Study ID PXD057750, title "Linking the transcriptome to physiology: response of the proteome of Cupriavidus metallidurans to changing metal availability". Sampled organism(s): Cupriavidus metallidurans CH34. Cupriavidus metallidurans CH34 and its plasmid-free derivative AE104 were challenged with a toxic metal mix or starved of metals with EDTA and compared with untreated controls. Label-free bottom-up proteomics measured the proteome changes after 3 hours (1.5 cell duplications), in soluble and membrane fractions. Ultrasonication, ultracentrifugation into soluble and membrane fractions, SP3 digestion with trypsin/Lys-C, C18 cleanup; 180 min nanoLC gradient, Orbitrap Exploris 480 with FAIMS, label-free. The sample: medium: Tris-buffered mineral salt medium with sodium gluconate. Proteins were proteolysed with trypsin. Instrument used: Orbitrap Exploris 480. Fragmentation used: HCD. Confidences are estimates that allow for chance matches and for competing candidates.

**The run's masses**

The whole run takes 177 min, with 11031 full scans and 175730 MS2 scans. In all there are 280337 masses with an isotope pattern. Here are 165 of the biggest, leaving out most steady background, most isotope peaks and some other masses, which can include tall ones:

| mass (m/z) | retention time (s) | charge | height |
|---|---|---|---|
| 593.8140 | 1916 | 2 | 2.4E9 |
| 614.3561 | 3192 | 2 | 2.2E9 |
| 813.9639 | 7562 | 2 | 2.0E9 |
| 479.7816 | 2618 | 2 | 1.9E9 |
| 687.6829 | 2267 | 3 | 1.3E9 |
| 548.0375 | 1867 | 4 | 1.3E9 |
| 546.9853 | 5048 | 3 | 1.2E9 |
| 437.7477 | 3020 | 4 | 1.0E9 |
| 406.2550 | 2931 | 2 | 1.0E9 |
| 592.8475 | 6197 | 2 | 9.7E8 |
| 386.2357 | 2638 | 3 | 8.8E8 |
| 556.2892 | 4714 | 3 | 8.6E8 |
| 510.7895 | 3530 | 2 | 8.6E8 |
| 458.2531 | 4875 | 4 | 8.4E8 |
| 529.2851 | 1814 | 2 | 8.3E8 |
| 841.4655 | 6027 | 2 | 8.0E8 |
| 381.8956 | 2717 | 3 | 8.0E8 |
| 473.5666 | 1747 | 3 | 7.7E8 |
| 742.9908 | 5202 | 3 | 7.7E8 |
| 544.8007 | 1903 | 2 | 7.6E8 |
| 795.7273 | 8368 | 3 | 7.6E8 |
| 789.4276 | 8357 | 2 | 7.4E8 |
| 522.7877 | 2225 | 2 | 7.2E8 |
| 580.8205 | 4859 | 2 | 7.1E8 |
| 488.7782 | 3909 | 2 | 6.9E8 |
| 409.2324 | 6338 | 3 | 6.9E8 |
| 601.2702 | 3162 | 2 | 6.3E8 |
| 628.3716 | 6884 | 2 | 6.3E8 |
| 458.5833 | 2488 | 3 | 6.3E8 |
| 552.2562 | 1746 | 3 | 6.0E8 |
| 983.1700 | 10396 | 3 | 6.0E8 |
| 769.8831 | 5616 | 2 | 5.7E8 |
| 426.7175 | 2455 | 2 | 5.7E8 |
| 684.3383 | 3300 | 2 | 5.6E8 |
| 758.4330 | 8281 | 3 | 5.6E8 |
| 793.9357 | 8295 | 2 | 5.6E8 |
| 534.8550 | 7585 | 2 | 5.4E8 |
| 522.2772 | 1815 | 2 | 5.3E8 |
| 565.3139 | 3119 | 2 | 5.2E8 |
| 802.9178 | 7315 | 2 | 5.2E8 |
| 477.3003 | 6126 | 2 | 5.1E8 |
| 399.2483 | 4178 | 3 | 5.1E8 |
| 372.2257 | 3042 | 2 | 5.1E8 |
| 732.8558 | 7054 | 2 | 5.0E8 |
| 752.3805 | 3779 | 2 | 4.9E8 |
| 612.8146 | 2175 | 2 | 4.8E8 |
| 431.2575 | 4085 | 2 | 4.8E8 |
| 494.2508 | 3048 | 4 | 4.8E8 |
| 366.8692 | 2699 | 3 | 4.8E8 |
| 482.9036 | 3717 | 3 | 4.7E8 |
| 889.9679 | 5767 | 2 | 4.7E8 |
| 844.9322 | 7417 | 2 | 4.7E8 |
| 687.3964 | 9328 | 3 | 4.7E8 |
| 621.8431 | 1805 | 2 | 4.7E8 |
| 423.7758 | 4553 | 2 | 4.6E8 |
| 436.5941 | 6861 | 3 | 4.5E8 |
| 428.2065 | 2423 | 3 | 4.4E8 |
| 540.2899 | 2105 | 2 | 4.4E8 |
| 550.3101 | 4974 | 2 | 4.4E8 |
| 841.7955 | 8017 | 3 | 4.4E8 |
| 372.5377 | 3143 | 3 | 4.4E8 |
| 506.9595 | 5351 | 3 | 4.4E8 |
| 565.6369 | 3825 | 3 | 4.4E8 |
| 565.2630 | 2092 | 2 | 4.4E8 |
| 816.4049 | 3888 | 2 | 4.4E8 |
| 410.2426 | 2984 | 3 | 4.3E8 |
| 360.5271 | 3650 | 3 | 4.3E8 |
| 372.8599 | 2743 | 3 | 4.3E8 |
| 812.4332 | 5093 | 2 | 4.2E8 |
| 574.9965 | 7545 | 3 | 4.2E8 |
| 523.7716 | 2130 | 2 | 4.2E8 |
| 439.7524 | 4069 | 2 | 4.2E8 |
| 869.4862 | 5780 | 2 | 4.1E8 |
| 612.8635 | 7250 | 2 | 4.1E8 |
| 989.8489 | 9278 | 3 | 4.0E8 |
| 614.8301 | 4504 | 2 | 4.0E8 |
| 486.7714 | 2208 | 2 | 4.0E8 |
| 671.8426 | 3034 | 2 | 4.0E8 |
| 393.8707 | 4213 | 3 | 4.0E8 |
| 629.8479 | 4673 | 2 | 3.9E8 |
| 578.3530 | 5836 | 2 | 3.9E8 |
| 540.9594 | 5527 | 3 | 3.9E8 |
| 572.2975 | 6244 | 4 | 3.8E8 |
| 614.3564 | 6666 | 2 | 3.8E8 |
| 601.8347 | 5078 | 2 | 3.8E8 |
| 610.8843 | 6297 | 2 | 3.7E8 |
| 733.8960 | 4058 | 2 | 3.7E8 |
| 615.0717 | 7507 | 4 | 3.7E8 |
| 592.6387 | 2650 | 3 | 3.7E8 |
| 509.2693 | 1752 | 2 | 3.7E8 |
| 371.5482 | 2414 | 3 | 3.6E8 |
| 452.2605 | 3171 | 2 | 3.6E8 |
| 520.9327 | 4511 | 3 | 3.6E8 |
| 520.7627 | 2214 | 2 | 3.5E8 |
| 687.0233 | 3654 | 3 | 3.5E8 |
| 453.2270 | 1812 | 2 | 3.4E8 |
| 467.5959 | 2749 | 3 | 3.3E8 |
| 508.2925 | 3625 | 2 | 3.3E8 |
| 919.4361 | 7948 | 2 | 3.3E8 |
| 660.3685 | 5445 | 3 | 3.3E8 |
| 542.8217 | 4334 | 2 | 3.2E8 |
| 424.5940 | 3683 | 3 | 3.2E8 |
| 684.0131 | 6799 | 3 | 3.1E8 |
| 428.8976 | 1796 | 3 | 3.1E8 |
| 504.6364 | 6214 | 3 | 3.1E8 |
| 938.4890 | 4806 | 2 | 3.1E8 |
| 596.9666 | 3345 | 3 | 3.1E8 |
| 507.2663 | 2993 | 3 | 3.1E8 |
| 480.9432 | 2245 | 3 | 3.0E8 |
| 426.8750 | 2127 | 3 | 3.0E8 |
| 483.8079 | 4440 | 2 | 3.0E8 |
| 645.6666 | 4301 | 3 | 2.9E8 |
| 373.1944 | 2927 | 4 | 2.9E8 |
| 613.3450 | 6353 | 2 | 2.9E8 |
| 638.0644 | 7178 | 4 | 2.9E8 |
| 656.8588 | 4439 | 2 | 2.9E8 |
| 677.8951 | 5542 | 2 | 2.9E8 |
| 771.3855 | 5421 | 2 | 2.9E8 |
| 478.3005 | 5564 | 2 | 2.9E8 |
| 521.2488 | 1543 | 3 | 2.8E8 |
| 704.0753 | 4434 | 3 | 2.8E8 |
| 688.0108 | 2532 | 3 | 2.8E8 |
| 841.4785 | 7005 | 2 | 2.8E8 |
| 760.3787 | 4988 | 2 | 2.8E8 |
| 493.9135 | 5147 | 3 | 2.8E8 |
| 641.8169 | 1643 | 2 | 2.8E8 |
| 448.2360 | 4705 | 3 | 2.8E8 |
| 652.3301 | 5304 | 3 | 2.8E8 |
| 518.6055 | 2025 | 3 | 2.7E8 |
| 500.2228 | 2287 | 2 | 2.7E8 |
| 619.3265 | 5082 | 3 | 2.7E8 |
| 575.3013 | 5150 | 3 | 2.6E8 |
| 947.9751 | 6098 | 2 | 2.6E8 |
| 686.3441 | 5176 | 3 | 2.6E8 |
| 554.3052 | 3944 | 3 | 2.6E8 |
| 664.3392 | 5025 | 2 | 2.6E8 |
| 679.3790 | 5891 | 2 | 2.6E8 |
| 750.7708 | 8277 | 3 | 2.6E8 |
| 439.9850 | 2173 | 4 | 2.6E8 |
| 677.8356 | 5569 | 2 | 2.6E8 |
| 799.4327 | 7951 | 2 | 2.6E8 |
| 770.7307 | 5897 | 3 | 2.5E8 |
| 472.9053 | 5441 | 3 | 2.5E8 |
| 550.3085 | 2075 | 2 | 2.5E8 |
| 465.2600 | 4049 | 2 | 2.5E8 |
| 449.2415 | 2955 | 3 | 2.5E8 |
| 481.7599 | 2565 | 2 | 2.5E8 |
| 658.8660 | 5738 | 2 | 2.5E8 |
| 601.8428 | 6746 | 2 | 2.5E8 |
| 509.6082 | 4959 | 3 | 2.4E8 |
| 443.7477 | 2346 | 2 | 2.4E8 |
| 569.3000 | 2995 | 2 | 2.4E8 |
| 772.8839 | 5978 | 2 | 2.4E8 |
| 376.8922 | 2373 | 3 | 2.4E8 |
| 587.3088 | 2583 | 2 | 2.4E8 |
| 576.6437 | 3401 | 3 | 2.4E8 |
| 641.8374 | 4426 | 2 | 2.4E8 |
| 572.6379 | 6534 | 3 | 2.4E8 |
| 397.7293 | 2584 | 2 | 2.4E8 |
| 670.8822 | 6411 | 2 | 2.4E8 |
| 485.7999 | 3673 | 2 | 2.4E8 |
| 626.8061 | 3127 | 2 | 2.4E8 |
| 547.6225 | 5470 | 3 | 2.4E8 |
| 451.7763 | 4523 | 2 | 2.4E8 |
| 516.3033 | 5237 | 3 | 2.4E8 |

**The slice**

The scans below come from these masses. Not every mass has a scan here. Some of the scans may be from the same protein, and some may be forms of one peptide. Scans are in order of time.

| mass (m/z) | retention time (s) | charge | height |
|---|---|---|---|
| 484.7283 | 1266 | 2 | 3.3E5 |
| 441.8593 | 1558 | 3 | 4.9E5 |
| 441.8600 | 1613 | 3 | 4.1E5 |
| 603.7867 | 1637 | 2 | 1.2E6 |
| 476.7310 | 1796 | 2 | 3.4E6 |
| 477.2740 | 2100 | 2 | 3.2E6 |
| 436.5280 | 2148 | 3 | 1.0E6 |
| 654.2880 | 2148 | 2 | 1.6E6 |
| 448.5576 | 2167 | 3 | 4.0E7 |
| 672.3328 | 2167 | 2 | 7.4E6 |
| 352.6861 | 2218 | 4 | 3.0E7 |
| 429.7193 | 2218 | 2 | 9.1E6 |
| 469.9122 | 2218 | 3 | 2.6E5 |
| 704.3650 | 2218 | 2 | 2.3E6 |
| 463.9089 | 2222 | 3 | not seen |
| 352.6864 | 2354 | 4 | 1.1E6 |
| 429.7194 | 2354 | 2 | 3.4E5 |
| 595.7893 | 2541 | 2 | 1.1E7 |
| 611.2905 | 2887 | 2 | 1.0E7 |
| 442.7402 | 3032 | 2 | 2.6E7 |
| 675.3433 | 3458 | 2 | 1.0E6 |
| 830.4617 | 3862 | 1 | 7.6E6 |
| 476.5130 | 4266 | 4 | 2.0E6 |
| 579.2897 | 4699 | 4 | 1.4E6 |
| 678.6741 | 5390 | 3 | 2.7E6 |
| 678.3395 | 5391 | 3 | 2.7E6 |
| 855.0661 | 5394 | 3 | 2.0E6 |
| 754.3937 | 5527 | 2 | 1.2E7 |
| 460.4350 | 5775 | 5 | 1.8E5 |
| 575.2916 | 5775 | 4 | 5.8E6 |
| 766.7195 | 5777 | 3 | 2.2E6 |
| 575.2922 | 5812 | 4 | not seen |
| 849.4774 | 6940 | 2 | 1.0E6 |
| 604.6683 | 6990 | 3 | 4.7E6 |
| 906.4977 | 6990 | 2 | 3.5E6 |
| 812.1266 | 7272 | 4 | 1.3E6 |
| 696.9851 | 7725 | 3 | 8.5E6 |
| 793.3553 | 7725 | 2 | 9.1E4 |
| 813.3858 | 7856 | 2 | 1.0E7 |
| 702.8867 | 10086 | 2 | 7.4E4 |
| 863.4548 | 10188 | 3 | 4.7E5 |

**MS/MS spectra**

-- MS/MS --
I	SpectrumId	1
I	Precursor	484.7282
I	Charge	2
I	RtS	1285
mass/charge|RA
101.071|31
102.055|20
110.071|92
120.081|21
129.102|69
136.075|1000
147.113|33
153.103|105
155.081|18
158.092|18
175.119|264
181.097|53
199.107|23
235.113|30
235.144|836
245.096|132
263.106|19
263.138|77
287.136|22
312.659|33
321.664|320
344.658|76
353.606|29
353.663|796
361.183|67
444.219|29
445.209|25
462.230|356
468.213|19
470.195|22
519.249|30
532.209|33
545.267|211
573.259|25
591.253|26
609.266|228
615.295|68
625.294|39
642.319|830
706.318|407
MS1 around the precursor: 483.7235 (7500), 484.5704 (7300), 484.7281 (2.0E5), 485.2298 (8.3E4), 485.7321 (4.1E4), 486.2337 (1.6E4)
Ion assignments: 175.119 is y1; 361.183 is y3; 462.230 is y4; 609.266 is y5; 706.318 is y6; 353.663 is y6^2; 263.138 is b2; 158.092 is y1-NH3; 444.219 is y4-H2O; 445.209 is y4-NH3; 545.267 is y5-CH4SO; 591.253 is y5-H2O; 642.319 is y6-CH4SO; 321.664 is y6-CH4SO^2; 344.658 is y6-H2O^2; 235.144 is a2; 245.096 is internal PM(ox); 532.209 is internal PM(ox)TAD; 136.075 is imm. Y
Plausible peptides: {"YVPM(ox)TADR": "99%"}
From: Phosphomethylpyrimidine synthase (thiC, Q1LS28)

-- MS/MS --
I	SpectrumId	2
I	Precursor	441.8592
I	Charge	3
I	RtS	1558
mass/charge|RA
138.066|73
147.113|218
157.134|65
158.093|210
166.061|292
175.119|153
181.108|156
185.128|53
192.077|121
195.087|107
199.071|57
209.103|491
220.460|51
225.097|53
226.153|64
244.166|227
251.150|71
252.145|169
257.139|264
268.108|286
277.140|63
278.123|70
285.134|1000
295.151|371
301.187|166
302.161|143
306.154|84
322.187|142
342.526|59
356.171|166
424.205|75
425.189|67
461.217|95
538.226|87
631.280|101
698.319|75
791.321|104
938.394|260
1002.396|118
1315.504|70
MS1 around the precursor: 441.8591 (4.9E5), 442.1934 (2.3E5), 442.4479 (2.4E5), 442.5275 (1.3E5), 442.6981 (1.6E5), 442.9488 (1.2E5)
Ion assignments: 147.113 is y1; 244.166 is y2; 301.187 is y3; 461.217 is y4; 185.128 is b2; 322.187 is b3; 226.153 is y2-H2O; 791.321 is y7-CH4SO; 157.134 is a2
Plausible peptides: {"IAHFC(cam)SM(ox)C(cam)GPK": "99%"}
From: Phosphomethylpyrimidine synthase (thiC, Q1LS28)

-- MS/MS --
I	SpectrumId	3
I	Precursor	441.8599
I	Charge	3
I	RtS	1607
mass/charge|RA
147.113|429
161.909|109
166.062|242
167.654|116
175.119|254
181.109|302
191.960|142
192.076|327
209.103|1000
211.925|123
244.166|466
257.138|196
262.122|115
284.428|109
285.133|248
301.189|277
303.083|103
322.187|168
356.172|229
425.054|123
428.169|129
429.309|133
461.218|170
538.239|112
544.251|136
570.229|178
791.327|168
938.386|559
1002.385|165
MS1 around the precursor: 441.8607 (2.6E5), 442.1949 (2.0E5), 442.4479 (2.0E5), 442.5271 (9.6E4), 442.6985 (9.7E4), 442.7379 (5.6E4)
Same precursor as scan 2. Shared peaks include that scan's b3, y1, y2, y3 and y4.
Ion assignments: 147.113 is y1; 244.166 is y2; 301.189 is y3; 461.218 is y4; 1002.385 is y8; 570.229 is y9^2; 322.187 is b3; 938.386 is y8-CH4SO; 356.172 is internal AHF
Plausible peptides: {"IAHFC(cam)SM(ox)C(cam)GPK": "99%"}
From: Phosphomethylpyrimidine synthase (thiC, Q1LS28)

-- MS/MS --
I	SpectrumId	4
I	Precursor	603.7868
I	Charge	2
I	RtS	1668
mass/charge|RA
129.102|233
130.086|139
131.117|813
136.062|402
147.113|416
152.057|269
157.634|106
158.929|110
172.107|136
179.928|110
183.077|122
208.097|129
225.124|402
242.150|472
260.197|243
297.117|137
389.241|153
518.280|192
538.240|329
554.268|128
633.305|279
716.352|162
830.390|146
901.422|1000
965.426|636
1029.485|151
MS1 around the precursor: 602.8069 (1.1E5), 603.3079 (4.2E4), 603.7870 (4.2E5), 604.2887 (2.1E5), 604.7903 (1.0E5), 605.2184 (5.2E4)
Ion assignments: 147.113 is y1; 260.197 is y2; 389.241 is y3; 518.280 is y4; 633.305 is y5; 965.426 is y8; 242.150 is b2; 129.102 is y1-H2O; 130.086 is y1-NH3; 830.390 is y7-CH4SO; 901.422 is y8-CH4SO; 1029.485 is y9-CH4SO; 538.240 is y9-H2O^2; 225.124 is b2-NH3
Plausible peptides: {"IQANM(ox)DEELK": "99%"}
From: Phosphomethylpyrimidine synthase (thiC, Q1LS28)

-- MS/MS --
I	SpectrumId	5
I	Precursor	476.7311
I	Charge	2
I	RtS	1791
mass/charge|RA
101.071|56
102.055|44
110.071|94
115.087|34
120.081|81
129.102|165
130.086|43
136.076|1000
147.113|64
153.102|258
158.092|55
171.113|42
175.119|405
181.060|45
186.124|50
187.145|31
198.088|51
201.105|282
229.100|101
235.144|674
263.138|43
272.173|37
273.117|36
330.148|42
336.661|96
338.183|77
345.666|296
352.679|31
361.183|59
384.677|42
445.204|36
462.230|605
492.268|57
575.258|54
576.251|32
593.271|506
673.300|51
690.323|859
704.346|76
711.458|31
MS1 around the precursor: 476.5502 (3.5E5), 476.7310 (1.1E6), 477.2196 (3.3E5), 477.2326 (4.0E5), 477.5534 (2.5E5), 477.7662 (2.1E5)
Compared with scan 1, the neutral mass is about 15.99 Da lighter. Shared peaks include scan 1's b2, y1, y3 and y4. Shifted by that mass, divided by the ion's charge: that scan's y5 to 593.271, y6 to 690.323, y6^2 to 345.666.
Ion assignments: 175.119 is y1; 361.183 is y3; 462.230 is y4; 593.271 is y5; 690.323 is y6; 345.666 is y6^2; 263.138 is b2; 158.092 is y1-NH3; 273.117 is y2-NH3; 445.204 is y4-NH3; 575.258 is y5-H2O; 673.300 is y6-NH3; 336.661 is y6-H2O^2; 235.144 is a2; 201.105 is internal PM-CO; 229.100 is internal PM; 330.148 is internal PMT; 136.076 is imm. Y
Plausible peptides: {"YVPMTADR": "99%"}
From: Phosphomethylpyrimidine synthase (thiC, Q1LS28)

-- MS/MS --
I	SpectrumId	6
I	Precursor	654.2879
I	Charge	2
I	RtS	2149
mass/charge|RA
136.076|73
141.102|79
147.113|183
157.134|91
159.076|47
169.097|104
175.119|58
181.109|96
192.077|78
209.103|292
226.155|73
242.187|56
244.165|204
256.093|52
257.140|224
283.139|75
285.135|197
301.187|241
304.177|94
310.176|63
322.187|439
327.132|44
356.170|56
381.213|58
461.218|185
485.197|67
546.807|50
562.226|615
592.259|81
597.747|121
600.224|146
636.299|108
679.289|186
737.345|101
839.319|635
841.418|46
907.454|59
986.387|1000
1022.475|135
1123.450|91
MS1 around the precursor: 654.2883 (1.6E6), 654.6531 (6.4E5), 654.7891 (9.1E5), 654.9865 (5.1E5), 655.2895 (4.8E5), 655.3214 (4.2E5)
Against scan 2, the neutral mass is about 15.99 Da lighter. The peaks in common include that scan's b3, y1, y2, y3 and y4.
Ion assignments: 147.113 is y1; 244.165 is y2; 301.187 is y3; 461.218 is y4; 592.259 is y5; 679.289 is y6; 839.319 is y7; 986.387 is y8; 1123.450 is y9; 562.226 is y9^2; 597.747 is y10^2; 322.187 is b3; 226.155 is y2-H2O; 304.177 is b3-H2O; 157.134 is a2; 181.109 is internal AH-CO; 209.103 is internal AH; 257.140 is internal HF-CO; 285.135 is internal HF; 356.170 is internal AHF
Plausible peptides: {"IAHFC(cam)SMC(cam)GPK": "99%"}
From: Phosphomethylpyrimidine synthase (thiC, Q1LS28)

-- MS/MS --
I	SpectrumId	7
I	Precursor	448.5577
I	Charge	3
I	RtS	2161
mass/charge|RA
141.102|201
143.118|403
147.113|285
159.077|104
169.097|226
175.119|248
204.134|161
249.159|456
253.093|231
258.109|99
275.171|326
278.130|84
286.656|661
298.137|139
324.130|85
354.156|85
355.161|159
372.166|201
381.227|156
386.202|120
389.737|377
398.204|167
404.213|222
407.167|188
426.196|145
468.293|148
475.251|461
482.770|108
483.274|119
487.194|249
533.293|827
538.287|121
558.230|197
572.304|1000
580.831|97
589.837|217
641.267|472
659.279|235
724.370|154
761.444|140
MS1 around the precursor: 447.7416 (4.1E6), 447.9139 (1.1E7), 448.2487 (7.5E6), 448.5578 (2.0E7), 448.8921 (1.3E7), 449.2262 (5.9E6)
Ion assignments: 147.113 is y1; 275.171 is y3; 404.213 is y4; 475.251 is y5; 572.304 is y6; 286.656 is y6^2; 372.166 is b3; 487.194 is b4; 558.230 is b5; 659.279 is b6; 386.202 is y4-H2O; 354.156 is b3-H2O; 641.267 is b6-H2O; 141.102 is internal PA-CO; 169.097 is internal PA; 253.093 is internal HD; 258.109 is internal AEG; 298.137 is internal PAE; 324.130 is internal HDA; 355.161 is internal PAEG; 426.196 is internal PAEGA
Plausible peptides: {"SFHDATLPAEGAK": "99%"}
From: Phosphomethylpyrimidine synthase (thiC, Q1LS28)

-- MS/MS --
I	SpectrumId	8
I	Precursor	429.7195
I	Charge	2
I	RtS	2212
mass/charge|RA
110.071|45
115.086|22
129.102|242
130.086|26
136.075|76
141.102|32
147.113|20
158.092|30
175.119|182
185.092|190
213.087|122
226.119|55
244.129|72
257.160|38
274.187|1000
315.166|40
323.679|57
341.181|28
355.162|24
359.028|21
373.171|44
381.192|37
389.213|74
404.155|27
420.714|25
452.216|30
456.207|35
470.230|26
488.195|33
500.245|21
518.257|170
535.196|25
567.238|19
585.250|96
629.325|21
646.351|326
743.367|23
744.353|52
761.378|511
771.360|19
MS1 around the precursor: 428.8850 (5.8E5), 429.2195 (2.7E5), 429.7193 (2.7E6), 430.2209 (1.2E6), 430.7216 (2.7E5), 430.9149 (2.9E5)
Ion assignments: 175.119 is y1; 274.187 is y2; 389.213 is y3; 518.257 is y4; 646.351 is y5; 323.679 is y5^2; 761.378 is y6; 381.192 is y6^2; 213.087 is b2; 341.181 is b3; 585.250 is b5; 158.092 is y1-NH3; 257.160 is y2-NH3; 500.245 is y4-H2O; 629.325 is y5-NH3; 315.166 is y5-NH3^2; 743.367 is y6-H2O; 744.353 is y6-NH3; 452.216 is b4-H2O; 567.238 is b5-H2O; 185.092 is a2; 420.714 is parent-H2O^2; 244.129 is internal DK; 355.162 is internal DKE-H2O; 373.171 is internal DKE; 488.195 is internal DKED
Plausible peptides: {"PDKEDVR": "99%"}
From: Phosphomethylpyrimidine synthase (thiC, Q1LS28)

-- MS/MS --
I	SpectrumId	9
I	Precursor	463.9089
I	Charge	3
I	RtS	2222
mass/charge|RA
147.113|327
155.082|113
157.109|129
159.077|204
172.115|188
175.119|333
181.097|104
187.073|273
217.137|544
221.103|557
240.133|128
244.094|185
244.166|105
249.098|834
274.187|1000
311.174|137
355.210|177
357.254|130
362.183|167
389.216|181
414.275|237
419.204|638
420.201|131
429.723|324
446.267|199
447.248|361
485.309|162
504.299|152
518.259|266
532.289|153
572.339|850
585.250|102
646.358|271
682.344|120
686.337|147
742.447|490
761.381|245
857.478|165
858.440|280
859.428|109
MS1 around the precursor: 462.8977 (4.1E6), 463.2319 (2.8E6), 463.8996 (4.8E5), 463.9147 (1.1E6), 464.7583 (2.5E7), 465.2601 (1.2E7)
Against scan 8, the neutral mass is about 531.28 Da heavier. The peaks in common include scan 8's y1, y2, y3, y4, y5 and y6.
Ion assignments: 175.119 is y1; 274.187 is y2; 389.216 is y3; 518.259 is y4; 646.358 is y5; 761.381 is y6; 858.440 is y7; 429.723 is y7^2; 249.098 is b2; 362.183 is b3; 419.204 is b4; 532.289 is b5; 157.109 is y1-H2O; 221.103 is a2; 585.250 is internal PDKED
Plausible peptides: {"(pyro)-EHLGLPDKEDVR": "60%", "anything else": "40%"}
From: Phosphomethylpyrimidine synthase (thiC, Q1LS28), if the peptide is right

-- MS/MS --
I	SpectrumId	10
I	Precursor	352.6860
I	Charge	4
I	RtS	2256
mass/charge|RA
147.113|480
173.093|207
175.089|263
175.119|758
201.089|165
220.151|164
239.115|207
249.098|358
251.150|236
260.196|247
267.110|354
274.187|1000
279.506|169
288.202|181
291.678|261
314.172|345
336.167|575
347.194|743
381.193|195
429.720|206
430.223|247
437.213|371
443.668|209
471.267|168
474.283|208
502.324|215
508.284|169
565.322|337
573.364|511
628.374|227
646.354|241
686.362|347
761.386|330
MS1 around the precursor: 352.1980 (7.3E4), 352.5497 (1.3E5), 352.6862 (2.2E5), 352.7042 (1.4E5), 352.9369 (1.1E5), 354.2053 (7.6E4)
Compared with scan 8, the neutral mass is about 549.29 Da heavier. The two peak together, so the shorter may have broken off the longer in the ion source. The peaks in common include scan 8's y1, y2, y5, y6 and y6^2.
Ion assignments: 175.119 is y1; 274.187 is y2; 646.354 is y5; 761.386 is y6; 381.193 is y6^2; 429.720 is y7^2; 267.110 is b2; 437.213 is b4; 249.098 is b2-H2O; 239.115 is a2
Plausible peptides: {"EHLGLPDKEDVR": "99%"}
From: Phosphomethylpyrimidine synthase (thiC, Q1LS28)

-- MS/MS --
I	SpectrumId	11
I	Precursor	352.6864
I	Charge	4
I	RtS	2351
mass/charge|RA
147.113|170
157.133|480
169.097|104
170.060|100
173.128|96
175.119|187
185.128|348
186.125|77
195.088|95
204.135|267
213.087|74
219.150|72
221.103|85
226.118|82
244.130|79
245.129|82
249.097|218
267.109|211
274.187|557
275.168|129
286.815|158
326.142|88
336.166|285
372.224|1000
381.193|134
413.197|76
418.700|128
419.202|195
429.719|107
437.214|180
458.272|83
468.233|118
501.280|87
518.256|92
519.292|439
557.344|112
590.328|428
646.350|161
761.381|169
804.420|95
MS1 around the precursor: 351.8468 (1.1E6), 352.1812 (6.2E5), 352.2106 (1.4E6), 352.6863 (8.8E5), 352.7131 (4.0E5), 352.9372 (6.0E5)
The same precursor as scan 10, but 2 min later. The peaks in common include scan 10's b2, b4, y1, y2, y5, y6, y6^2 and y7^2.
Ion assignments: 175.119 is y1; 274.187 is y2; 518.256 is y4; 646.350 is y5; 761.381 is y6; 381.193 is y6^2; 429.719 is y7^2; 286.815 is y7^3; 267.109 is b2; 437.214 is b4; 249.097 is b2-H2O; 419.202 is b4-H2O
Plausible peptides: {"EHLGLPDKEDVR": "99%"}
From: Phosphomethylpyrimidine synthase (thiC, Q1LS28)

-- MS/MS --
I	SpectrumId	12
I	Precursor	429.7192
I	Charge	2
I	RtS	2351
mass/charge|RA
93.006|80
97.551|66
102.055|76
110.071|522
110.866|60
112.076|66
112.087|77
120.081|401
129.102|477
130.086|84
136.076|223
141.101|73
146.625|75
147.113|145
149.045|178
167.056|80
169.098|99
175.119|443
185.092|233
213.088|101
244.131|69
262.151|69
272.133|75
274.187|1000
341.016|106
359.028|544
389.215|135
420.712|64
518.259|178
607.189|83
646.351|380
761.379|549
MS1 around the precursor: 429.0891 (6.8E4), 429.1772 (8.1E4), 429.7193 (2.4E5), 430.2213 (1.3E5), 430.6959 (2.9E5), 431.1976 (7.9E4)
The same precursor as scan 8, but 2 min later. The peaks in common include scan 8's b2, y1, y2, y3, y4, y5 and y6.
Ion assignments: 175.119 is y1; 274.187 is y2; 389.215 is y3; 518.259 is y4; 646.351 is y5; 761.379 is y6; 213.088 is b2; 185.092 is a2; 420.712 is parent-H2O^2; 244.131 is internal DK; 102.055 is imm. E; 112.087 is imm. R-NH3
Plausible peptides: {"PDKEDVR": "99%"}
From: Phosphomethylpyrimidine synthase (thiC, Q1LS28)

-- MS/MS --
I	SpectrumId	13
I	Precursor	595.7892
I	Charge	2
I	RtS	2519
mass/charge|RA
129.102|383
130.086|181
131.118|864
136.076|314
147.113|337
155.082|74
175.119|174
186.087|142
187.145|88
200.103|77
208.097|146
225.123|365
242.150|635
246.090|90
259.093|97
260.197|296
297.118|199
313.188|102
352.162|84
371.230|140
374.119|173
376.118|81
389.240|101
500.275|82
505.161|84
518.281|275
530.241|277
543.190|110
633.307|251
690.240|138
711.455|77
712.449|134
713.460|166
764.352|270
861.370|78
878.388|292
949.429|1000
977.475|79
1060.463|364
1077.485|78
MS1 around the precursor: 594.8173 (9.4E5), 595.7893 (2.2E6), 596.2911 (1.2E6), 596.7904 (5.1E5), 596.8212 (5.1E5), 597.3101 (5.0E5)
Against scan 4, the neutral mass is about 16.00 Da lighter. The peaks in common include that scan's b2, y1, y2, y3, y4 and y5. Moved by the same mass: that scan's y8 to 949.429.
Ion assignments: 147.113 is y1; 260.197 is y2; 389.240 is y3; 518.281 is y4; 633.307 is y5; 764.352 is y6; 878.388 is y7; 949.429 is y8; 1077.485 is y9; 242.150 is b2; 313.188 is b3; 129.102 is y1-H2O; 130.086 is y1-NH3; 371.230 is y3-H2O; 500.275 is y4-H2O; 861.370 is y7-NH3; 1060.463 is y9-NH3; 530.241 is y9-H2O^2; 225.123 is b2-NH3; 186.087 is internal AN; 200.103 is internal QA; 246.090 is internal NM; 259.093 is internal EE; 374.119 is internal DEE; 376.118 is internal MDE; 505.161 is internal MDEE
Plausible peptides: {"IQANMDEELK": "99%"}
From: Phosphomethylpyrimidine synthase (thiC, Q1LS28)

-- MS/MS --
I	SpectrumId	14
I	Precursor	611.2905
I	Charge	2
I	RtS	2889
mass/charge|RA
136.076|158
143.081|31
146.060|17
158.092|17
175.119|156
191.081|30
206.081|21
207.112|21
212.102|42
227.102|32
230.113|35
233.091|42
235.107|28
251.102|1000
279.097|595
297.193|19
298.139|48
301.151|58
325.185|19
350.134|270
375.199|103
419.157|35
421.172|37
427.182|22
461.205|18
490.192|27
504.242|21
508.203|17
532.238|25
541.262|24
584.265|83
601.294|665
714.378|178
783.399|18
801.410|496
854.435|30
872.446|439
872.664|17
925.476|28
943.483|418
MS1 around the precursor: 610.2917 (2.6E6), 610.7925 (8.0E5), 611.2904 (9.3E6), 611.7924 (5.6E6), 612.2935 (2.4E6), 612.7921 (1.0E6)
Ion assignments: 175.119 is y1; 375.199 is y3; 504.242 is y4; 601.294 is y5; 301.151 is y5^2; 714.378 is y6; 801.410 is y7; 872.446 is y8; 943.483 is y9; 279.097 is b2; 350.134 is b3; 421.172 is b4; 508.203 is b5; 158.092 is y1-NH3; 584.265 is y5-NH3; 783.399 is y7-H2O; 854.435 is y8-H2O; 925.476 is y9-H2O; 490.192 is b5-H2O; 251.102 is a2; 143.081 is internal AA; 207.112 is internal YA-CO; 212.102 is internal AAS-H2O; 227.102 is internal PE; 230.113 is internal AAS; 235.107 is internal YA; 298.139 is internal PEA; 427.182 is internal PEAE; 136.076 is imm. Y
Plausible peptides: {"DYAASLPEAER": "99%"}
From: Phosphomethylpyrimidine synthase (thiC, Q1LS28)

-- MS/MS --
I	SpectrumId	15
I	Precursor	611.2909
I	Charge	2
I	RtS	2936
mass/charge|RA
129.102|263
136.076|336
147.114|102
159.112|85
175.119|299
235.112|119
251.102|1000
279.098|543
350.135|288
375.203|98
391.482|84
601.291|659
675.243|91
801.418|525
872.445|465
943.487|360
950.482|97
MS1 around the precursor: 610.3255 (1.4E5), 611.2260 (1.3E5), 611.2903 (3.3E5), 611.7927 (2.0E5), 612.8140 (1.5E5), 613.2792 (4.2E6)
The same precursor as scan 14. Shared peaks include that scan's b2, b3, y1, y3, y5, y7, y8 and y9.
Ion assignments: 175.119 is y1; 375.203 is y3; 601.291 is y5; 801.418 is y7; 872.445 is y8; 943.487 is y9; 279.098 is b2; 350.135 is b3; 251.102 is a2; 136.076 is imm. Y
Plausible peptides: {"DYAASLPEAER": "99%"}
From: Phosphomethylpyrimidine synthase (thiC, Q1LS28)

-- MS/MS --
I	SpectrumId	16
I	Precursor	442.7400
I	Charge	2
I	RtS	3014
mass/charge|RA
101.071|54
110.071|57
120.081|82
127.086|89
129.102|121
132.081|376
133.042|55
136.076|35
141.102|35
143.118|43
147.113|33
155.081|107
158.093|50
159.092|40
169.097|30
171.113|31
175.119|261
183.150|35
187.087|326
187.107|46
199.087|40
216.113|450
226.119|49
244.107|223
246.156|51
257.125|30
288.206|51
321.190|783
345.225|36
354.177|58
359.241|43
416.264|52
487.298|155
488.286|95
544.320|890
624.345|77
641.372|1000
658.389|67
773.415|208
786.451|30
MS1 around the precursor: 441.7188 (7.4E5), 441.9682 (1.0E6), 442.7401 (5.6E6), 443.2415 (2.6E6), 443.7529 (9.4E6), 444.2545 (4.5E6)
Ion assignments: 175.119 is y1; 288.206 is y2; 416.264 is y3; 487.298 is y4; 544.320 is y5; 641.372 is y6; 321.190 is y6^2; 244.107 is b2; 158.093 is y1-NH3; 624.345 is y6-NH3; 216.113 is a2; 127.086 is internal PG-CO; 155.081 is internal PG; 226.119 is internal PGA; 257.125 is internal GAQ; 354.177 is internal PGAQ; 101.071 is imm. Q; 159.092 is imm. W
Plausible peptides: {"GWPGAQLR": "99%"}
From: Phosphomethylpyrimidine synthase (thiC, Q1LS28)

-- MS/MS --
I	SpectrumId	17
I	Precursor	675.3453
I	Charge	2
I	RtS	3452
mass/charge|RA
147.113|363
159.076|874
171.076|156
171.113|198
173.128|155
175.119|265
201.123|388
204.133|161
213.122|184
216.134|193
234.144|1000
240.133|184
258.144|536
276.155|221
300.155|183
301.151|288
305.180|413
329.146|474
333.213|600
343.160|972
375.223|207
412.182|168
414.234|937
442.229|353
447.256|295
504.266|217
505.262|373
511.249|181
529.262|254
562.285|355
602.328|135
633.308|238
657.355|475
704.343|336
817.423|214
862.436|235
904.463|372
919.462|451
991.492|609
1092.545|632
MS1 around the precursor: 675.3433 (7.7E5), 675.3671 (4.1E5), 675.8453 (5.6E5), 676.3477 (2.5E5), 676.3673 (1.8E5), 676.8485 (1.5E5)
Ion assignments: 147.113 is y1; 276.155 is y2; 375.223 is y3; 504.266 is y4; 633.308 is y5; 704.343 is y6; 817.423 is y7; 904.463 is y8; 991.492 is y9; 1092.545 is y10; 159.076 is b2; 258.144 is b3; 240.133 is b3-H2O
Plausible peptides: {"SAVTSSLAEEVEK": "99%"}
From: Phosphomethylpyrimidine synthase (thiC, Q1LS28)

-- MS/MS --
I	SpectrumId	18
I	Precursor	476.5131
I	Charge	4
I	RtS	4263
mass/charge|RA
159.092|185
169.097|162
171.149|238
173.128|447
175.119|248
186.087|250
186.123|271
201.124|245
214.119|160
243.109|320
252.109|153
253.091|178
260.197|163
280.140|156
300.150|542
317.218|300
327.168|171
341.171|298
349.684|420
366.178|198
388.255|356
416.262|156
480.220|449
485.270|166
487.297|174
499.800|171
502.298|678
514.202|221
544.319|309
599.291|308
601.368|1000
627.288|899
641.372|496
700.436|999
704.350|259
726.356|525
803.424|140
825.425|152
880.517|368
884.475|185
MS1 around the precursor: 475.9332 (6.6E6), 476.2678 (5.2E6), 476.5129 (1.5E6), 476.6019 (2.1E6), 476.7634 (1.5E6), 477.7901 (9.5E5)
Ion assignments: 175.119 is y1; 416.262 is y3; 487.297 is y4; 544.319 is y5; 641.372 is y6; 884.475 is y8; 159.092 is imm. W
Plausible peptides: {"IAAHAADLAK(cam)GWPGAQLR": "20%", "(cam)-IAAHAADLAKGWPGAQLR": "10%", "IAAH(cam)AADLAKGWPGAQLR": "5%", "anything else": "65%"}
Localization is not certain.
From: Phosphomethylpyrimidine synthase (thiC, Q1LS28), if the peptide is right

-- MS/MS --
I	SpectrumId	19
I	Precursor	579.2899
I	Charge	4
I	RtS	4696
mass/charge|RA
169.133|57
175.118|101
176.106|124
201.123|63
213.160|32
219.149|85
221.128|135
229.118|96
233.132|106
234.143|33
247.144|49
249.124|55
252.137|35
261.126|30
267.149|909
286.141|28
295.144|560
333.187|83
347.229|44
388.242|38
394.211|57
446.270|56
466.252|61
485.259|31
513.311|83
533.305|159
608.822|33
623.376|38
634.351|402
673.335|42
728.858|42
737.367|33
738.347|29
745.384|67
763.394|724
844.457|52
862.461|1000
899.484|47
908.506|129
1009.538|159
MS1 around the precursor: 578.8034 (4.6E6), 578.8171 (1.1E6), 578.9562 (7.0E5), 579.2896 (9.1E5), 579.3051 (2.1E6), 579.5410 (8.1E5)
Ion assignments: 175.118 is y1; 513.311 is y4
Plausible peptides: {"AWEHDVQVM(ox)IEGPGHVPLQR": "60%", "anything else": "40%"}
From: Phosphomethylpyrimidine synthase (thiC, Q1LS28), if the peptide is right
Looks chimeric with: FFVETSLGTR/2 at m/z 578.80, with 295.144 is b2; 333.187 is y3; 394.211 is b3; 446.270 is y4; 533.305 is y5; 634.351 is y6; 763.394 is y7; 862.461 is y8; 1009.538 is y9

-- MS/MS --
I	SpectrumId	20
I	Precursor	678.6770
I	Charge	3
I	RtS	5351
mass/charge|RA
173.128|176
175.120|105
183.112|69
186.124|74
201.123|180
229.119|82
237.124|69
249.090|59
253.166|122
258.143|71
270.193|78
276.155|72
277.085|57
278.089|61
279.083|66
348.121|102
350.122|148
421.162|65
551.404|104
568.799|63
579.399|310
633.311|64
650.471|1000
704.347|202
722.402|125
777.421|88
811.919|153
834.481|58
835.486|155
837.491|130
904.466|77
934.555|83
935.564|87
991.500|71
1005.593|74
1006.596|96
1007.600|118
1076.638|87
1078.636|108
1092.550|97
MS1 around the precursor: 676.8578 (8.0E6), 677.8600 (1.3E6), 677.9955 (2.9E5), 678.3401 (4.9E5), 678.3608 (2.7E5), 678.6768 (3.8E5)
Ion assignments: 276.155 is y2; 633.311 is y5; 704.347 is y6; 904.466 is y8; 991.500 is y9; 1092.550 is y10; 229.119 is b2; 201.123 is a2; 258.143 is a3
Plausible peptides: {"IN(deam)GNLGNSAVTSSLAEEVEK isolated at M+1": "85%", "anything else": "15%"}
From: Phosphomethylpyrimidine synthase (thiC, Q1LS28)

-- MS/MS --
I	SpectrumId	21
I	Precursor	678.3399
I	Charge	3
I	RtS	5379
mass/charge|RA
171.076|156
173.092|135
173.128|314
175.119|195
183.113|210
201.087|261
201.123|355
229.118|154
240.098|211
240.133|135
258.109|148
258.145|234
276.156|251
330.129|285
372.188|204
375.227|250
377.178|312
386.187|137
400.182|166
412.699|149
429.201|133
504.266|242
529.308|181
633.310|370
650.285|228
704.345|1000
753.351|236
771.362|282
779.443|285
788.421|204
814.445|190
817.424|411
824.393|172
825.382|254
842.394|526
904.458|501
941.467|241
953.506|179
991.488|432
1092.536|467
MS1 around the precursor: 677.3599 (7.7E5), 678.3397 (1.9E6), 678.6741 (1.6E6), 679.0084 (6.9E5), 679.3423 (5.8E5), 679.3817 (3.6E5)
Relative to scan 17, the neutral mass is about 683.32 Da heavier. Shared peaks include that scan's y3, y4, y5, y6, y7, y8, y9 and y10. Moved by the same mass: scan 17's b2 to 842.394 (b9 here), b3 to 941.467 (b10 here).
Ion assignments: 276.156 is y2; 375.227 is y3; 504.266 is y4; 633.310 is y5; 704.345 is y6; 817.424 is y7; 904.458 is y8; 991.488 is y9; 1092.536 is y10; 229.118 is b2; 400.182 is b4; 771.362 is b8; 842.394 is b9; 941.467 is b10; 753.351 is b8-H2O; 824.393 is b9-H2O; 825.382 is b9-NH3; 201.123 is a2; 258.145 is a3; 372.188 is a4; 173.092 is internal AE-CO; 201.087 is internal AE; 330.129 is internal AEE; 429.201 is internal AEEV
Plausible peptides: {"IN(deam)GNLGNSAVTSSLAEEVEK": "98%"}
From: Phosphomethylpyrimidine synthase (thiC, Q1LS28)

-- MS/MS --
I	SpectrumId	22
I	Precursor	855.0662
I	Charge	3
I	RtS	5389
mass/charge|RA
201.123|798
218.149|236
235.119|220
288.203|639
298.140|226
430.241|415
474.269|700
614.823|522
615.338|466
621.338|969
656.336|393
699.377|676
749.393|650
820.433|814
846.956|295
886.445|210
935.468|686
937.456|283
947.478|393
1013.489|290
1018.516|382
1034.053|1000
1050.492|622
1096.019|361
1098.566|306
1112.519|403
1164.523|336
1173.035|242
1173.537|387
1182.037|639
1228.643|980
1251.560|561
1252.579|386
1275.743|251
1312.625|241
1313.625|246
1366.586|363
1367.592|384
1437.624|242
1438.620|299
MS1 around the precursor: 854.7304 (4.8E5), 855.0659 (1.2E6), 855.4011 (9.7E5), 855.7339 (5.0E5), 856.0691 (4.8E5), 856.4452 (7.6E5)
Ion assignments: 288.203 is y2; 474.269 is y4; 621.338 is y5; 749.393 is y6; 820.433 is y7; 935.468 is y8; 1050.492 is y9; 1164.523 is y10; 1251.560 is y11; 1366.586 is y12; 1437.624 is y13; 1096.019 is y20^2; 1182.037 is y22^2; 201.123 is b2; 699.377 is b7; 1013.489 is b10; 1312.625 is b13; 1173.035 is y22-H2O^2; 1173.537 is y22-NH3^2; 1313.625 is b13+i; 1367.592 is y12+i; 1438.620 is y13+i
Plausible peptides: {"SLGDGLRPGC(cam)IADSNDDAQFGELR": "99%"}
From: Phosphomethylpyrimidine synthase (thiC, Q1LS28)

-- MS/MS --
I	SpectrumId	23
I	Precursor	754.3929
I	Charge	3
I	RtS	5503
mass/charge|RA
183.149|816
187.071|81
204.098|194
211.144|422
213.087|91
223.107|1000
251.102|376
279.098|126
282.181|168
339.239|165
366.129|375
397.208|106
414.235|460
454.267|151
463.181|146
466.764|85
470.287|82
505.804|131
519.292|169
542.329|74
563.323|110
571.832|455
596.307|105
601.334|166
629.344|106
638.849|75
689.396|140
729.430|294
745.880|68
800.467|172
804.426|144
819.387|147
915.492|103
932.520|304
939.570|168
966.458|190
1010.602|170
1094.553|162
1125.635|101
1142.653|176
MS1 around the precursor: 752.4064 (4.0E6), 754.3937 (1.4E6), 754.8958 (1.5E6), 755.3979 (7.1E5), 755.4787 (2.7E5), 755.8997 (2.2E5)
Ion assignments: 596.307 is y11^2; 211.144 is b2-NH3
Plausible peptides: {"VKIN(deam)GNLGNSAVTSSLAEEVEK isolated at M+1": "40%", "VKINGNLGN(deam)SAVTSSLAEEVEK isolated at M+1": "10%", "VKINGN(deam)LGNSAVTSSLAEEVEK isolated at M+1": "10%", "anything else": "40%"}
From: Phosphomethylpyrimidine synthase (thiC, Q1LS28), if the peptide is right

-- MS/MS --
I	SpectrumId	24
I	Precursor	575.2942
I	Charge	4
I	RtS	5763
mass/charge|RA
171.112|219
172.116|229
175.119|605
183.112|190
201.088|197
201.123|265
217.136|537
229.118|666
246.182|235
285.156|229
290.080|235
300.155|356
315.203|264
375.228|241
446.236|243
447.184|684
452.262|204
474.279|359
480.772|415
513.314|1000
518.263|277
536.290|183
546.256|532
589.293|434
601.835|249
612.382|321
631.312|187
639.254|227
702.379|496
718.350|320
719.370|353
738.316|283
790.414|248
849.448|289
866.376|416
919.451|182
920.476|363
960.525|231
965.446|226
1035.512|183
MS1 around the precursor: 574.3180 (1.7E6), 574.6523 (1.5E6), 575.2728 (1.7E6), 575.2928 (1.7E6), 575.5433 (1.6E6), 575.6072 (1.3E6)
Ion assignments: 175.119 is y1; 513.314 is y4; 612.382 is y5; 375.228 is y6^2; 452.262 is y8^2; 480.772 is y9^2; 601.835 is y11^2; 639.254 is b5; 738.316 is b6; 866.376 is b7; 965.446 is b8; 536.290 is y10-H2O^2
Plausible peptides: {"AWEHDVQVMIEGPGHVPLQR": "99%"}
From: Phosphomethylpyrimidine synthase (thiC, Q1LS28)
Looks chimeric with: LDAFLDAIDR/2 at m/z 574.80, with 229.118 is b2; 300.155 is b3; 589.293 is y5; 702.379 is y6; 849.448 is y7; 1035.512 is y9

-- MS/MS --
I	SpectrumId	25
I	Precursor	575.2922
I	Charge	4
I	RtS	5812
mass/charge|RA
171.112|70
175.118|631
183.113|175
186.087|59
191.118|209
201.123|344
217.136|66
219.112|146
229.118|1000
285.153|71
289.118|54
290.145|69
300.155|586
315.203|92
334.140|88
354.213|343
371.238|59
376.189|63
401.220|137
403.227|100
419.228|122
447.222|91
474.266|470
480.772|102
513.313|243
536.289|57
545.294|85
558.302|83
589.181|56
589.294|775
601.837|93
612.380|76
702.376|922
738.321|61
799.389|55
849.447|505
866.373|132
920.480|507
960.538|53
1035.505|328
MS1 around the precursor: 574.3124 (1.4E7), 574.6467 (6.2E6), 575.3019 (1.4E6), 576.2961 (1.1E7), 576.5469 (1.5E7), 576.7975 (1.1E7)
Same precursor as scan 24. The peaks in common include that scan's b6, b7, y1, y4, y5, y9^2 and y11^2.
Ion assignments: 175.118 is y1; 513.313 is y4; 612.380 is y5; 960.538 is y9; 480.772 is y9^2; 545.294 is y10^2; 601.837 is y11^2; 738.321 is b6; 866.373 is b7; 536.289 is y10-H2O^2
Plausible peptides: {"AWEHDVQVMIEGPGHVPLQR": "90%"}
From: Phosphomethylpyrimidine synthase (thiC, Q1LS28)
Looks chimeric with: LDAFLDAIDR/2 at m/z 574.80, with 229.118 is b2; 290.145 is y2; 300.155 is b3; 403.227 is y3; 447.222 is b4; 474.266 is y4; 589.294 is y5; 702.376 is y6; 849.447 is y7; 920.480 is y8; 1035.505 is y9

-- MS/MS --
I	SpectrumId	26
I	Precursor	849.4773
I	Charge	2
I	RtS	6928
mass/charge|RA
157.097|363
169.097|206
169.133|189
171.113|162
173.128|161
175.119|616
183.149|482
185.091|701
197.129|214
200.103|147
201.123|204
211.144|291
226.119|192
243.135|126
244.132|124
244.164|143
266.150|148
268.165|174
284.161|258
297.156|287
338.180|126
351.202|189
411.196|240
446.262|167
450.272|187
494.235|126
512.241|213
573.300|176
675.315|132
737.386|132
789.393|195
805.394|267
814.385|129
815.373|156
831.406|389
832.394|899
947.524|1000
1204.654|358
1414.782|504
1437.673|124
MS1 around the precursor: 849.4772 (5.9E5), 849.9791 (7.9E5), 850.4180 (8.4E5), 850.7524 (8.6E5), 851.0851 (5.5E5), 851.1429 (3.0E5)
Ion assignments: 446.262 is y4; 737.386 is y6; 947.524 is y8; 1204.654 is y11; 1414.782 is y13; 185.091 is b2; 284.161 is b3; 244.132 is y2-H2O; 266.150 is b3-H2O; 157.097 is a2; 268.165 is internal PIG; 573.300 is internal PIYQA
Plausible peptides: {"SPVPIGTVPIYQALDK": "90%"}
From: Phosphomethylpyrimidine synthase (thiC, Q1LS28)

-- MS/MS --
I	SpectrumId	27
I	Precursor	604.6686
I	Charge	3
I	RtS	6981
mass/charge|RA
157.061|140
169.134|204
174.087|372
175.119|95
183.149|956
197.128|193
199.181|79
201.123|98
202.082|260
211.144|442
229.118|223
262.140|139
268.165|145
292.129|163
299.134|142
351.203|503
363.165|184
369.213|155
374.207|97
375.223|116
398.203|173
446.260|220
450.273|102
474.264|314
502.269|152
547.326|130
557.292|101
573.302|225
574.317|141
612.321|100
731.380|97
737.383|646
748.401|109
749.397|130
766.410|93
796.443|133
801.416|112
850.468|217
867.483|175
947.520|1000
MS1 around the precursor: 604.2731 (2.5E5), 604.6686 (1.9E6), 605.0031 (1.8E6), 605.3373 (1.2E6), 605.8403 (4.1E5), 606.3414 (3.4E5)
Compared with scan 26, this peptide measures about 114.04 Da heavier. The peaks in common include that scan's y4, y6 and y8. Moved by the same mass: that scan's b2 to 299.134 (b3 here), b3 to 398.203 (b4 here).
Ion assignments: 262.140 is y2; 375.223 is y3; 446.260 is y4; 574.317 is y5; 737.383 is y6; 850.468 is y7; 947.520 is y8; 474.264 is y8^2; 202.082 is b2; 299.134 is b3; 398.203 is b4; 766.410 is b8; 557.292 is y5-NH3; 748.401 is b8-H2O; 174.087 is a2; 169.134 is internal PV-CO; 183.149 is internal PI-CO; 197.128 is internal PV; 201.123 is internal TV; 211.144 is internal PI; 229.118 is internal LD; 268.165 is internal PIG; 292.129 is internal YQ; 363.165 is internal YQA; 369.213 is internal PIGT; 374.207 is internal PIY; 502.269 is internal PIYQ; 573.302 is internal PIYQA
Plausible peptides: {"NSPVPIGTVPIYQALDK": "99%"}
From: Phosphomethylpyrimidine synthase (thiC, Q1LS28)

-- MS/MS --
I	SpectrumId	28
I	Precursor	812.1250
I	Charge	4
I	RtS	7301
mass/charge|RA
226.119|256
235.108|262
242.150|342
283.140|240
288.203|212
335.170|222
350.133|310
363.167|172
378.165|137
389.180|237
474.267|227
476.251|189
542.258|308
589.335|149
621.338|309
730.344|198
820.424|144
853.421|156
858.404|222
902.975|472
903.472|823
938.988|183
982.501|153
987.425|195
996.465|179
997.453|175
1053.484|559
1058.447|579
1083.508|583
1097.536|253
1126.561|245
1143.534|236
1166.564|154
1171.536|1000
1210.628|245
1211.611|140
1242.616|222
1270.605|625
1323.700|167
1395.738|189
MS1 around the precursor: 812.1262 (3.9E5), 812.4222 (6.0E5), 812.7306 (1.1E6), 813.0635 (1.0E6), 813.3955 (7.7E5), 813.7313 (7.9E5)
Compared with scan 22, this peptide measures about 682.29 Da heavier. The peaks in common include scan 22's y2, y4, y5 and y7.
Ion assignments: 288.203 is y2; 474.267 is y4; 621.338 is y5; 820.424 is y7; 235.108 is b2; 350.133 is b3
Plausible peptides: {"AYDVSFSLGDGLRPGC(cam)IADSNDDAQFGELR": "60%", "anything else": "40%"}
From: Phosphomethylpyrimidine synthase (thiC, Q1LS28), if the peptide is right
Looks chimeric with: GALM(ox)VAAPGQQALLDEHWEILR/3 at m/z 812.09, with 242.150 is b3; 1097.536 is y8; 1210.628 is y9; 1323.700 is y10

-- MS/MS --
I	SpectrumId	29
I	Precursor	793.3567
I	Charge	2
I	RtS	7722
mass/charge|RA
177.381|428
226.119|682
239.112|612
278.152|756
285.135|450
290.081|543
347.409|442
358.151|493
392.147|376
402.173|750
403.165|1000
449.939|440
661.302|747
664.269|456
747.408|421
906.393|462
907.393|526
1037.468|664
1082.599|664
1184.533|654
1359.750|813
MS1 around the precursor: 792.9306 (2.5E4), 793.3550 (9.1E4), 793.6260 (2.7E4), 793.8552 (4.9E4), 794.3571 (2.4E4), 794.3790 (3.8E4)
Ion assignments: 278.152 is y2; 1037.468 is y8; 1184.533 is y9; 661.302 is y10^2; 402.173 is b3; 664.269 is b5; 906.393 is b7; 392.147 is internal FDE; 403.165 is internal EIC(cam); 907.393 is b7+i
Plausible peptides: {"YTHFDEIC(cam)EIMK": "99%"}
From: Phosphomethylpyrimidine synthase (thiC, Q1LS28)

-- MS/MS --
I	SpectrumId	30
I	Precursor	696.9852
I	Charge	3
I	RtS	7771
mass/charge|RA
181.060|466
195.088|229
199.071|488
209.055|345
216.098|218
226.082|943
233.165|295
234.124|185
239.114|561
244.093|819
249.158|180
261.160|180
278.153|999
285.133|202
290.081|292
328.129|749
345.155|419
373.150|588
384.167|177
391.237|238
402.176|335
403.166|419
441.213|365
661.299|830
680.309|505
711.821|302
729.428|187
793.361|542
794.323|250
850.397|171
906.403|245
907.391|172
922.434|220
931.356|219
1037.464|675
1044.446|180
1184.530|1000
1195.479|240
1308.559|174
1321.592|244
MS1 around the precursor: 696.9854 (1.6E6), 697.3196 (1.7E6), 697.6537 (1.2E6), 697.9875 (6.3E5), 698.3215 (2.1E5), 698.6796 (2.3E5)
Against scan 29, the neutral mass is about 503.23 Da heavier. The two peak together, so the shorter may have broken off the longer in the ion source. Recurring here: scan 29's y2, y8, y9 and y10^2.
Ion assignments: 278.153 is y2; 391.237 is y3; 680.309 is y5; 922.434 is y7; 1037.464 is y8; 1184.530 is y9; 1321.592 is y10; 661.299 is y10^2; 711.821 is y11^2; 793.361 is y12^2; 244.093 is b2; 906.403 is b14^2; 226.082 is b2-H2O; 373.150 is b3-H2O; 216.098 is a2; 233.165 is internal FL-CO; 239.114 is internal TH; 261.160 is internal FL; 285.133 is internal HF; 290.081 is internal C(cam)E; 384.167 is internal YTH-H2O; 402.176 is internal YTH; 403.166 is internal EIC(cam)
Plausible peptides: {"ENFLYTHFDEIC(cam)EIMK": "99%"}
From: Phosphomethylpyrimidine synthase (thiC, Q1LS28)

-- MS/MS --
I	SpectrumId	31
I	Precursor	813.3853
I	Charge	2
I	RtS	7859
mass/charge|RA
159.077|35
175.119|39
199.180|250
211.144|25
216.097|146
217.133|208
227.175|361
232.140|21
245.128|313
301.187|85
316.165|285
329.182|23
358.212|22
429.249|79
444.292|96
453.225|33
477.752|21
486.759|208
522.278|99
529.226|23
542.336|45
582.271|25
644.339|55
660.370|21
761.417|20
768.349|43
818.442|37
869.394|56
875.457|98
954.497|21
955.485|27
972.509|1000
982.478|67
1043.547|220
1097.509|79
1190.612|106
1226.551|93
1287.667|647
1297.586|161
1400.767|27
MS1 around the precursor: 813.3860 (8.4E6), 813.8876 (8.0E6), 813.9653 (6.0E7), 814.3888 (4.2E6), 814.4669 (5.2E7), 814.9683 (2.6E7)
Ion assignments: 175.119 is y1; 453.225 is y3; 582.271 is y4; 768.349 is y5; 869.394 is y6; 982.478 is y7; 1097.509 is y8; 1226.551 is y9; 1297.586 is y10; 159.077 is b2; 216.097 is b3; 329.182 is b4; 301.187 is a4
Plausible peptides: {"TGGIAEDLTWEMFR": "99%"}
From: Phosphomethylpyrimidine synthase (thiC, Q1LS28)
Looks chimeric with: LIIPFAPGGTTDIVGR/2 at m/z 813.97, with 227.175 is b2; 232.140 is y2; 444.292 is y4; 660.370 is y6; 761.417 is y7; 875.457 is y9; 972.509 is y10; 1043.547 is y11; 1190.612 is y12; 1287.667 is y13

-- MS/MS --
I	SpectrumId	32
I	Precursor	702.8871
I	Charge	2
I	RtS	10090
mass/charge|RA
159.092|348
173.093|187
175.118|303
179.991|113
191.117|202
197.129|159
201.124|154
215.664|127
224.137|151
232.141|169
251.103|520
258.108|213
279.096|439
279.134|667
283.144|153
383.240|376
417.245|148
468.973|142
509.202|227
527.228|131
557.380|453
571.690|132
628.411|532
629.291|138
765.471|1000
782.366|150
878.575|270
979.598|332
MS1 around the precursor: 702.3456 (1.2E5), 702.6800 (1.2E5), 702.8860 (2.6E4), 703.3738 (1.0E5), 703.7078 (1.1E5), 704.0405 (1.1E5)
Ion assignments: 175.118 is y1; 557.380 is y5; 628.411 is y6; 765.471 is y7; 383.240 is y7^2; 979.598 is y9; 279.096 is b2; 509.202 is b4-H2O; 251.103 is a2
Plausible peptides: {"DYFTIHAGVLLR": "99%"}
From: Phosphomethylpyrimidine synthase (thiC, Q1LS28)

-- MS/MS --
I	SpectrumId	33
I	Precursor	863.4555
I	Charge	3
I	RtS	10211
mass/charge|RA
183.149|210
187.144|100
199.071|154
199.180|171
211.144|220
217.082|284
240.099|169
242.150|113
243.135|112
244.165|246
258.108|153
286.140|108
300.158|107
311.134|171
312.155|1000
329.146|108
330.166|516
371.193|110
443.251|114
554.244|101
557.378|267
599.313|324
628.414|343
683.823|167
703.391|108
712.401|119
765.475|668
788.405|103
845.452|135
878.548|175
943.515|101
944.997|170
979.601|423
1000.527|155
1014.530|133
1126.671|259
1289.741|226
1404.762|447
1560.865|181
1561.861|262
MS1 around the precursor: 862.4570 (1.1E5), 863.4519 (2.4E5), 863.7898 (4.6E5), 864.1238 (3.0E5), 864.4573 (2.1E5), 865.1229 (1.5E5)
Against scan 32, this peptide measures about 1183.59 Da heavier. The peaks in common include that scan's y5, y6, y7 and y9.
Ion assignments: 557.378 is y5; 628.414 is y6; 765.475 is y7; 878.548 is y8; 979.601 is y9; 1126.671 is y10; 1289.741 is y11; 1404.762 is y12; 1560.865 is y14; 944.997 is y17^2; 217.082 is b2; 330.166 is b3; 443.251 is b4; 1000.527 is y18-NH3^2; 199.071 is b2-H2O; 312.155 is b3-H2O; 240.099 is internal EQ-H2O; 243.135 is internal IE; 258.108 is internal EQ; 311.134 is internal EQA-H2O; 329.146 is internal EQA; 371.193 is internal IEQ; 1561.861 is y14+i
Plausible peptides: {"DTLIEQAEQGVDYFTIHAGVLLR": "90%"}
From: Phosphomethylpyrimidine synthase (thiC, Q1LS28)

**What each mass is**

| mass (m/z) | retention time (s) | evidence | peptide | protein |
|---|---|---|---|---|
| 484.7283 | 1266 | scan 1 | YVPM(ox)TADR | thiC |
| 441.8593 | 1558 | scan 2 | IAHFC(cam)SM(ox)C(cam)GPK | thiC |
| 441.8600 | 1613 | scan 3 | IAHFC(cam)SM(ox)C(cam)GPK | thiC |
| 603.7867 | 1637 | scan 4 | IQANM(ox)DEELK | thiC |
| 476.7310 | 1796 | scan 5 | YVPMTADR | thiC |
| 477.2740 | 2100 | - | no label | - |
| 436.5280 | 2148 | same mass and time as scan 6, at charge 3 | IAHFC(cam)SMC(cam)GPK | thiC |
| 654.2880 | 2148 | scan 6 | IAHFC(cam)SMC(cam)GPK | thiC |
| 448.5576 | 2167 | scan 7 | SFHDATLPAEGAK | thiC |
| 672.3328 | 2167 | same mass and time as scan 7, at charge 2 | SFHDATLPAEGAK | thiC |
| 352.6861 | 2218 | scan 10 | EHLGLPDKEDVR | thiC |
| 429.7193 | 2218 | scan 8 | PDKEDVR | thiC |
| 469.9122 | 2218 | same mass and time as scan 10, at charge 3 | EHLGLPDKEDVR | thiC |
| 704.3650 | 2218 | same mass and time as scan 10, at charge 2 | EHLGLPDKEDVR | thiC |
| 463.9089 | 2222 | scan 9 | (pyro)-EHLGLPDKEDVR (uncertain) | thiC, if the peptide is right |
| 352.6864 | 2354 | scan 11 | EHLGLPDKEDVR | thiC |
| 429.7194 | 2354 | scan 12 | PDKEDVR | thiC |
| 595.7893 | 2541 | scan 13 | IQANMDEELK | thiC |
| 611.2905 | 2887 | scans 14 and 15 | DYAASLPEAER | thiC |
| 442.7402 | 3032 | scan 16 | GWPGAQLR | thiC |
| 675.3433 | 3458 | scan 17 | SAVTSSLAEEVEK | thiC |
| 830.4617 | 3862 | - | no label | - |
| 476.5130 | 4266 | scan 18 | IAAHAADLAK(cam)GWPGAQLR (only a guess) | thiC, if the peptide is right |
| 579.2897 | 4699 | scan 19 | AWEHDVQVM(ox)IEGPGHVPLQR (uncertain) | thiC, if the peptide is right |
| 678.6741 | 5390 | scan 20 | IN(deam)GNLGNSAVTSSLAEEVEK isolated at M+1 | thiC |
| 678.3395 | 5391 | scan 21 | IN(deam)GNLGNSAVTSSLAEEVEK | thiC |
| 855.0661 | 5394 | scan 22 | SLGDGLRPGC(cam)IADSNDDAQFGELR | thiC |
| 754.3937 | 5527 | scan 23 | VKIN(deam)GNLGNSAVTSSLAEEVEK isolated at M+1 (only a guess) | thiC, if the peptide is right |
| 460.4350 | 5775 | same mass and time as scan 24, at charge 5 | AWEHDVQVMIEGPGHVPLQR | thiC |
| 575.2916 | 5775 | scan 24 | AWEHDVQVMIEGPGHVPLQR | thiC |
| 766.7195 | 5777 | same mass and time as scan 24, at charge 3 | AWEHDVQVMIEGPGHVPLQR | thiC |
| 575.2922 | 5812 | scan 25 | AWEHDVQVMIEGPGHVPLQR | thiC |
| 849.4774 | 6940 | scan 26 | SPVPIGTVPIYQALDK | thiC |
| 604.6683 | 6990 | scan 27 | NSPVPIGTVPIYQALDK | thiC |
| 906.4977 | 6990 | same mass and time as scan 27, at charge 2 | NSPVPIGTVPIYQALDK | thiC |
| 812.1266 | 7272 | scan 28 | AYDVSFSLGDGLRPGC(cam)IADSNDDAQFGELR (uncertain) | thiC, if the peptide is right |
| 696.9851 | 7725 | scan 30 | ENFLYTHFDEIC(cam)EIMK | thiC |
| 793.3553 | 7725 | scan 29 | YTHFDEIC(cam)EIMK | thiC |
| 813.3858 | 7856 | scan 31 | TGGIAEDLTWEMFR | thiC |
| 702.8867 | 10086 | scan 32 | DYFTIHAGVLLR | thiC |
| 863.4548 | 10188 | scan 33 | DTLIEQAEQGVDYFTIHAGVLLR | thiC |

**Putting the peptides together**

- Scans 1, 2, 3, 4, 5, 6, 7, 8, 10, 11, 12, 13, 14, 15, 16, 17, 20, 21, 22, 24, 25, 26, 27, 29, 30, 31, 32 and 33: 19 peptides of Phosphomethylpyrimidine synthase (thiC, Q1LS28). These scans cover residues 234-253, 284-345, 367-382, 389-412, 421-450, 498-509, 527-534, 562-585 and 597-607 of its 625 residues. Scans 9, 18, 19, 23 and 28 may belong here too.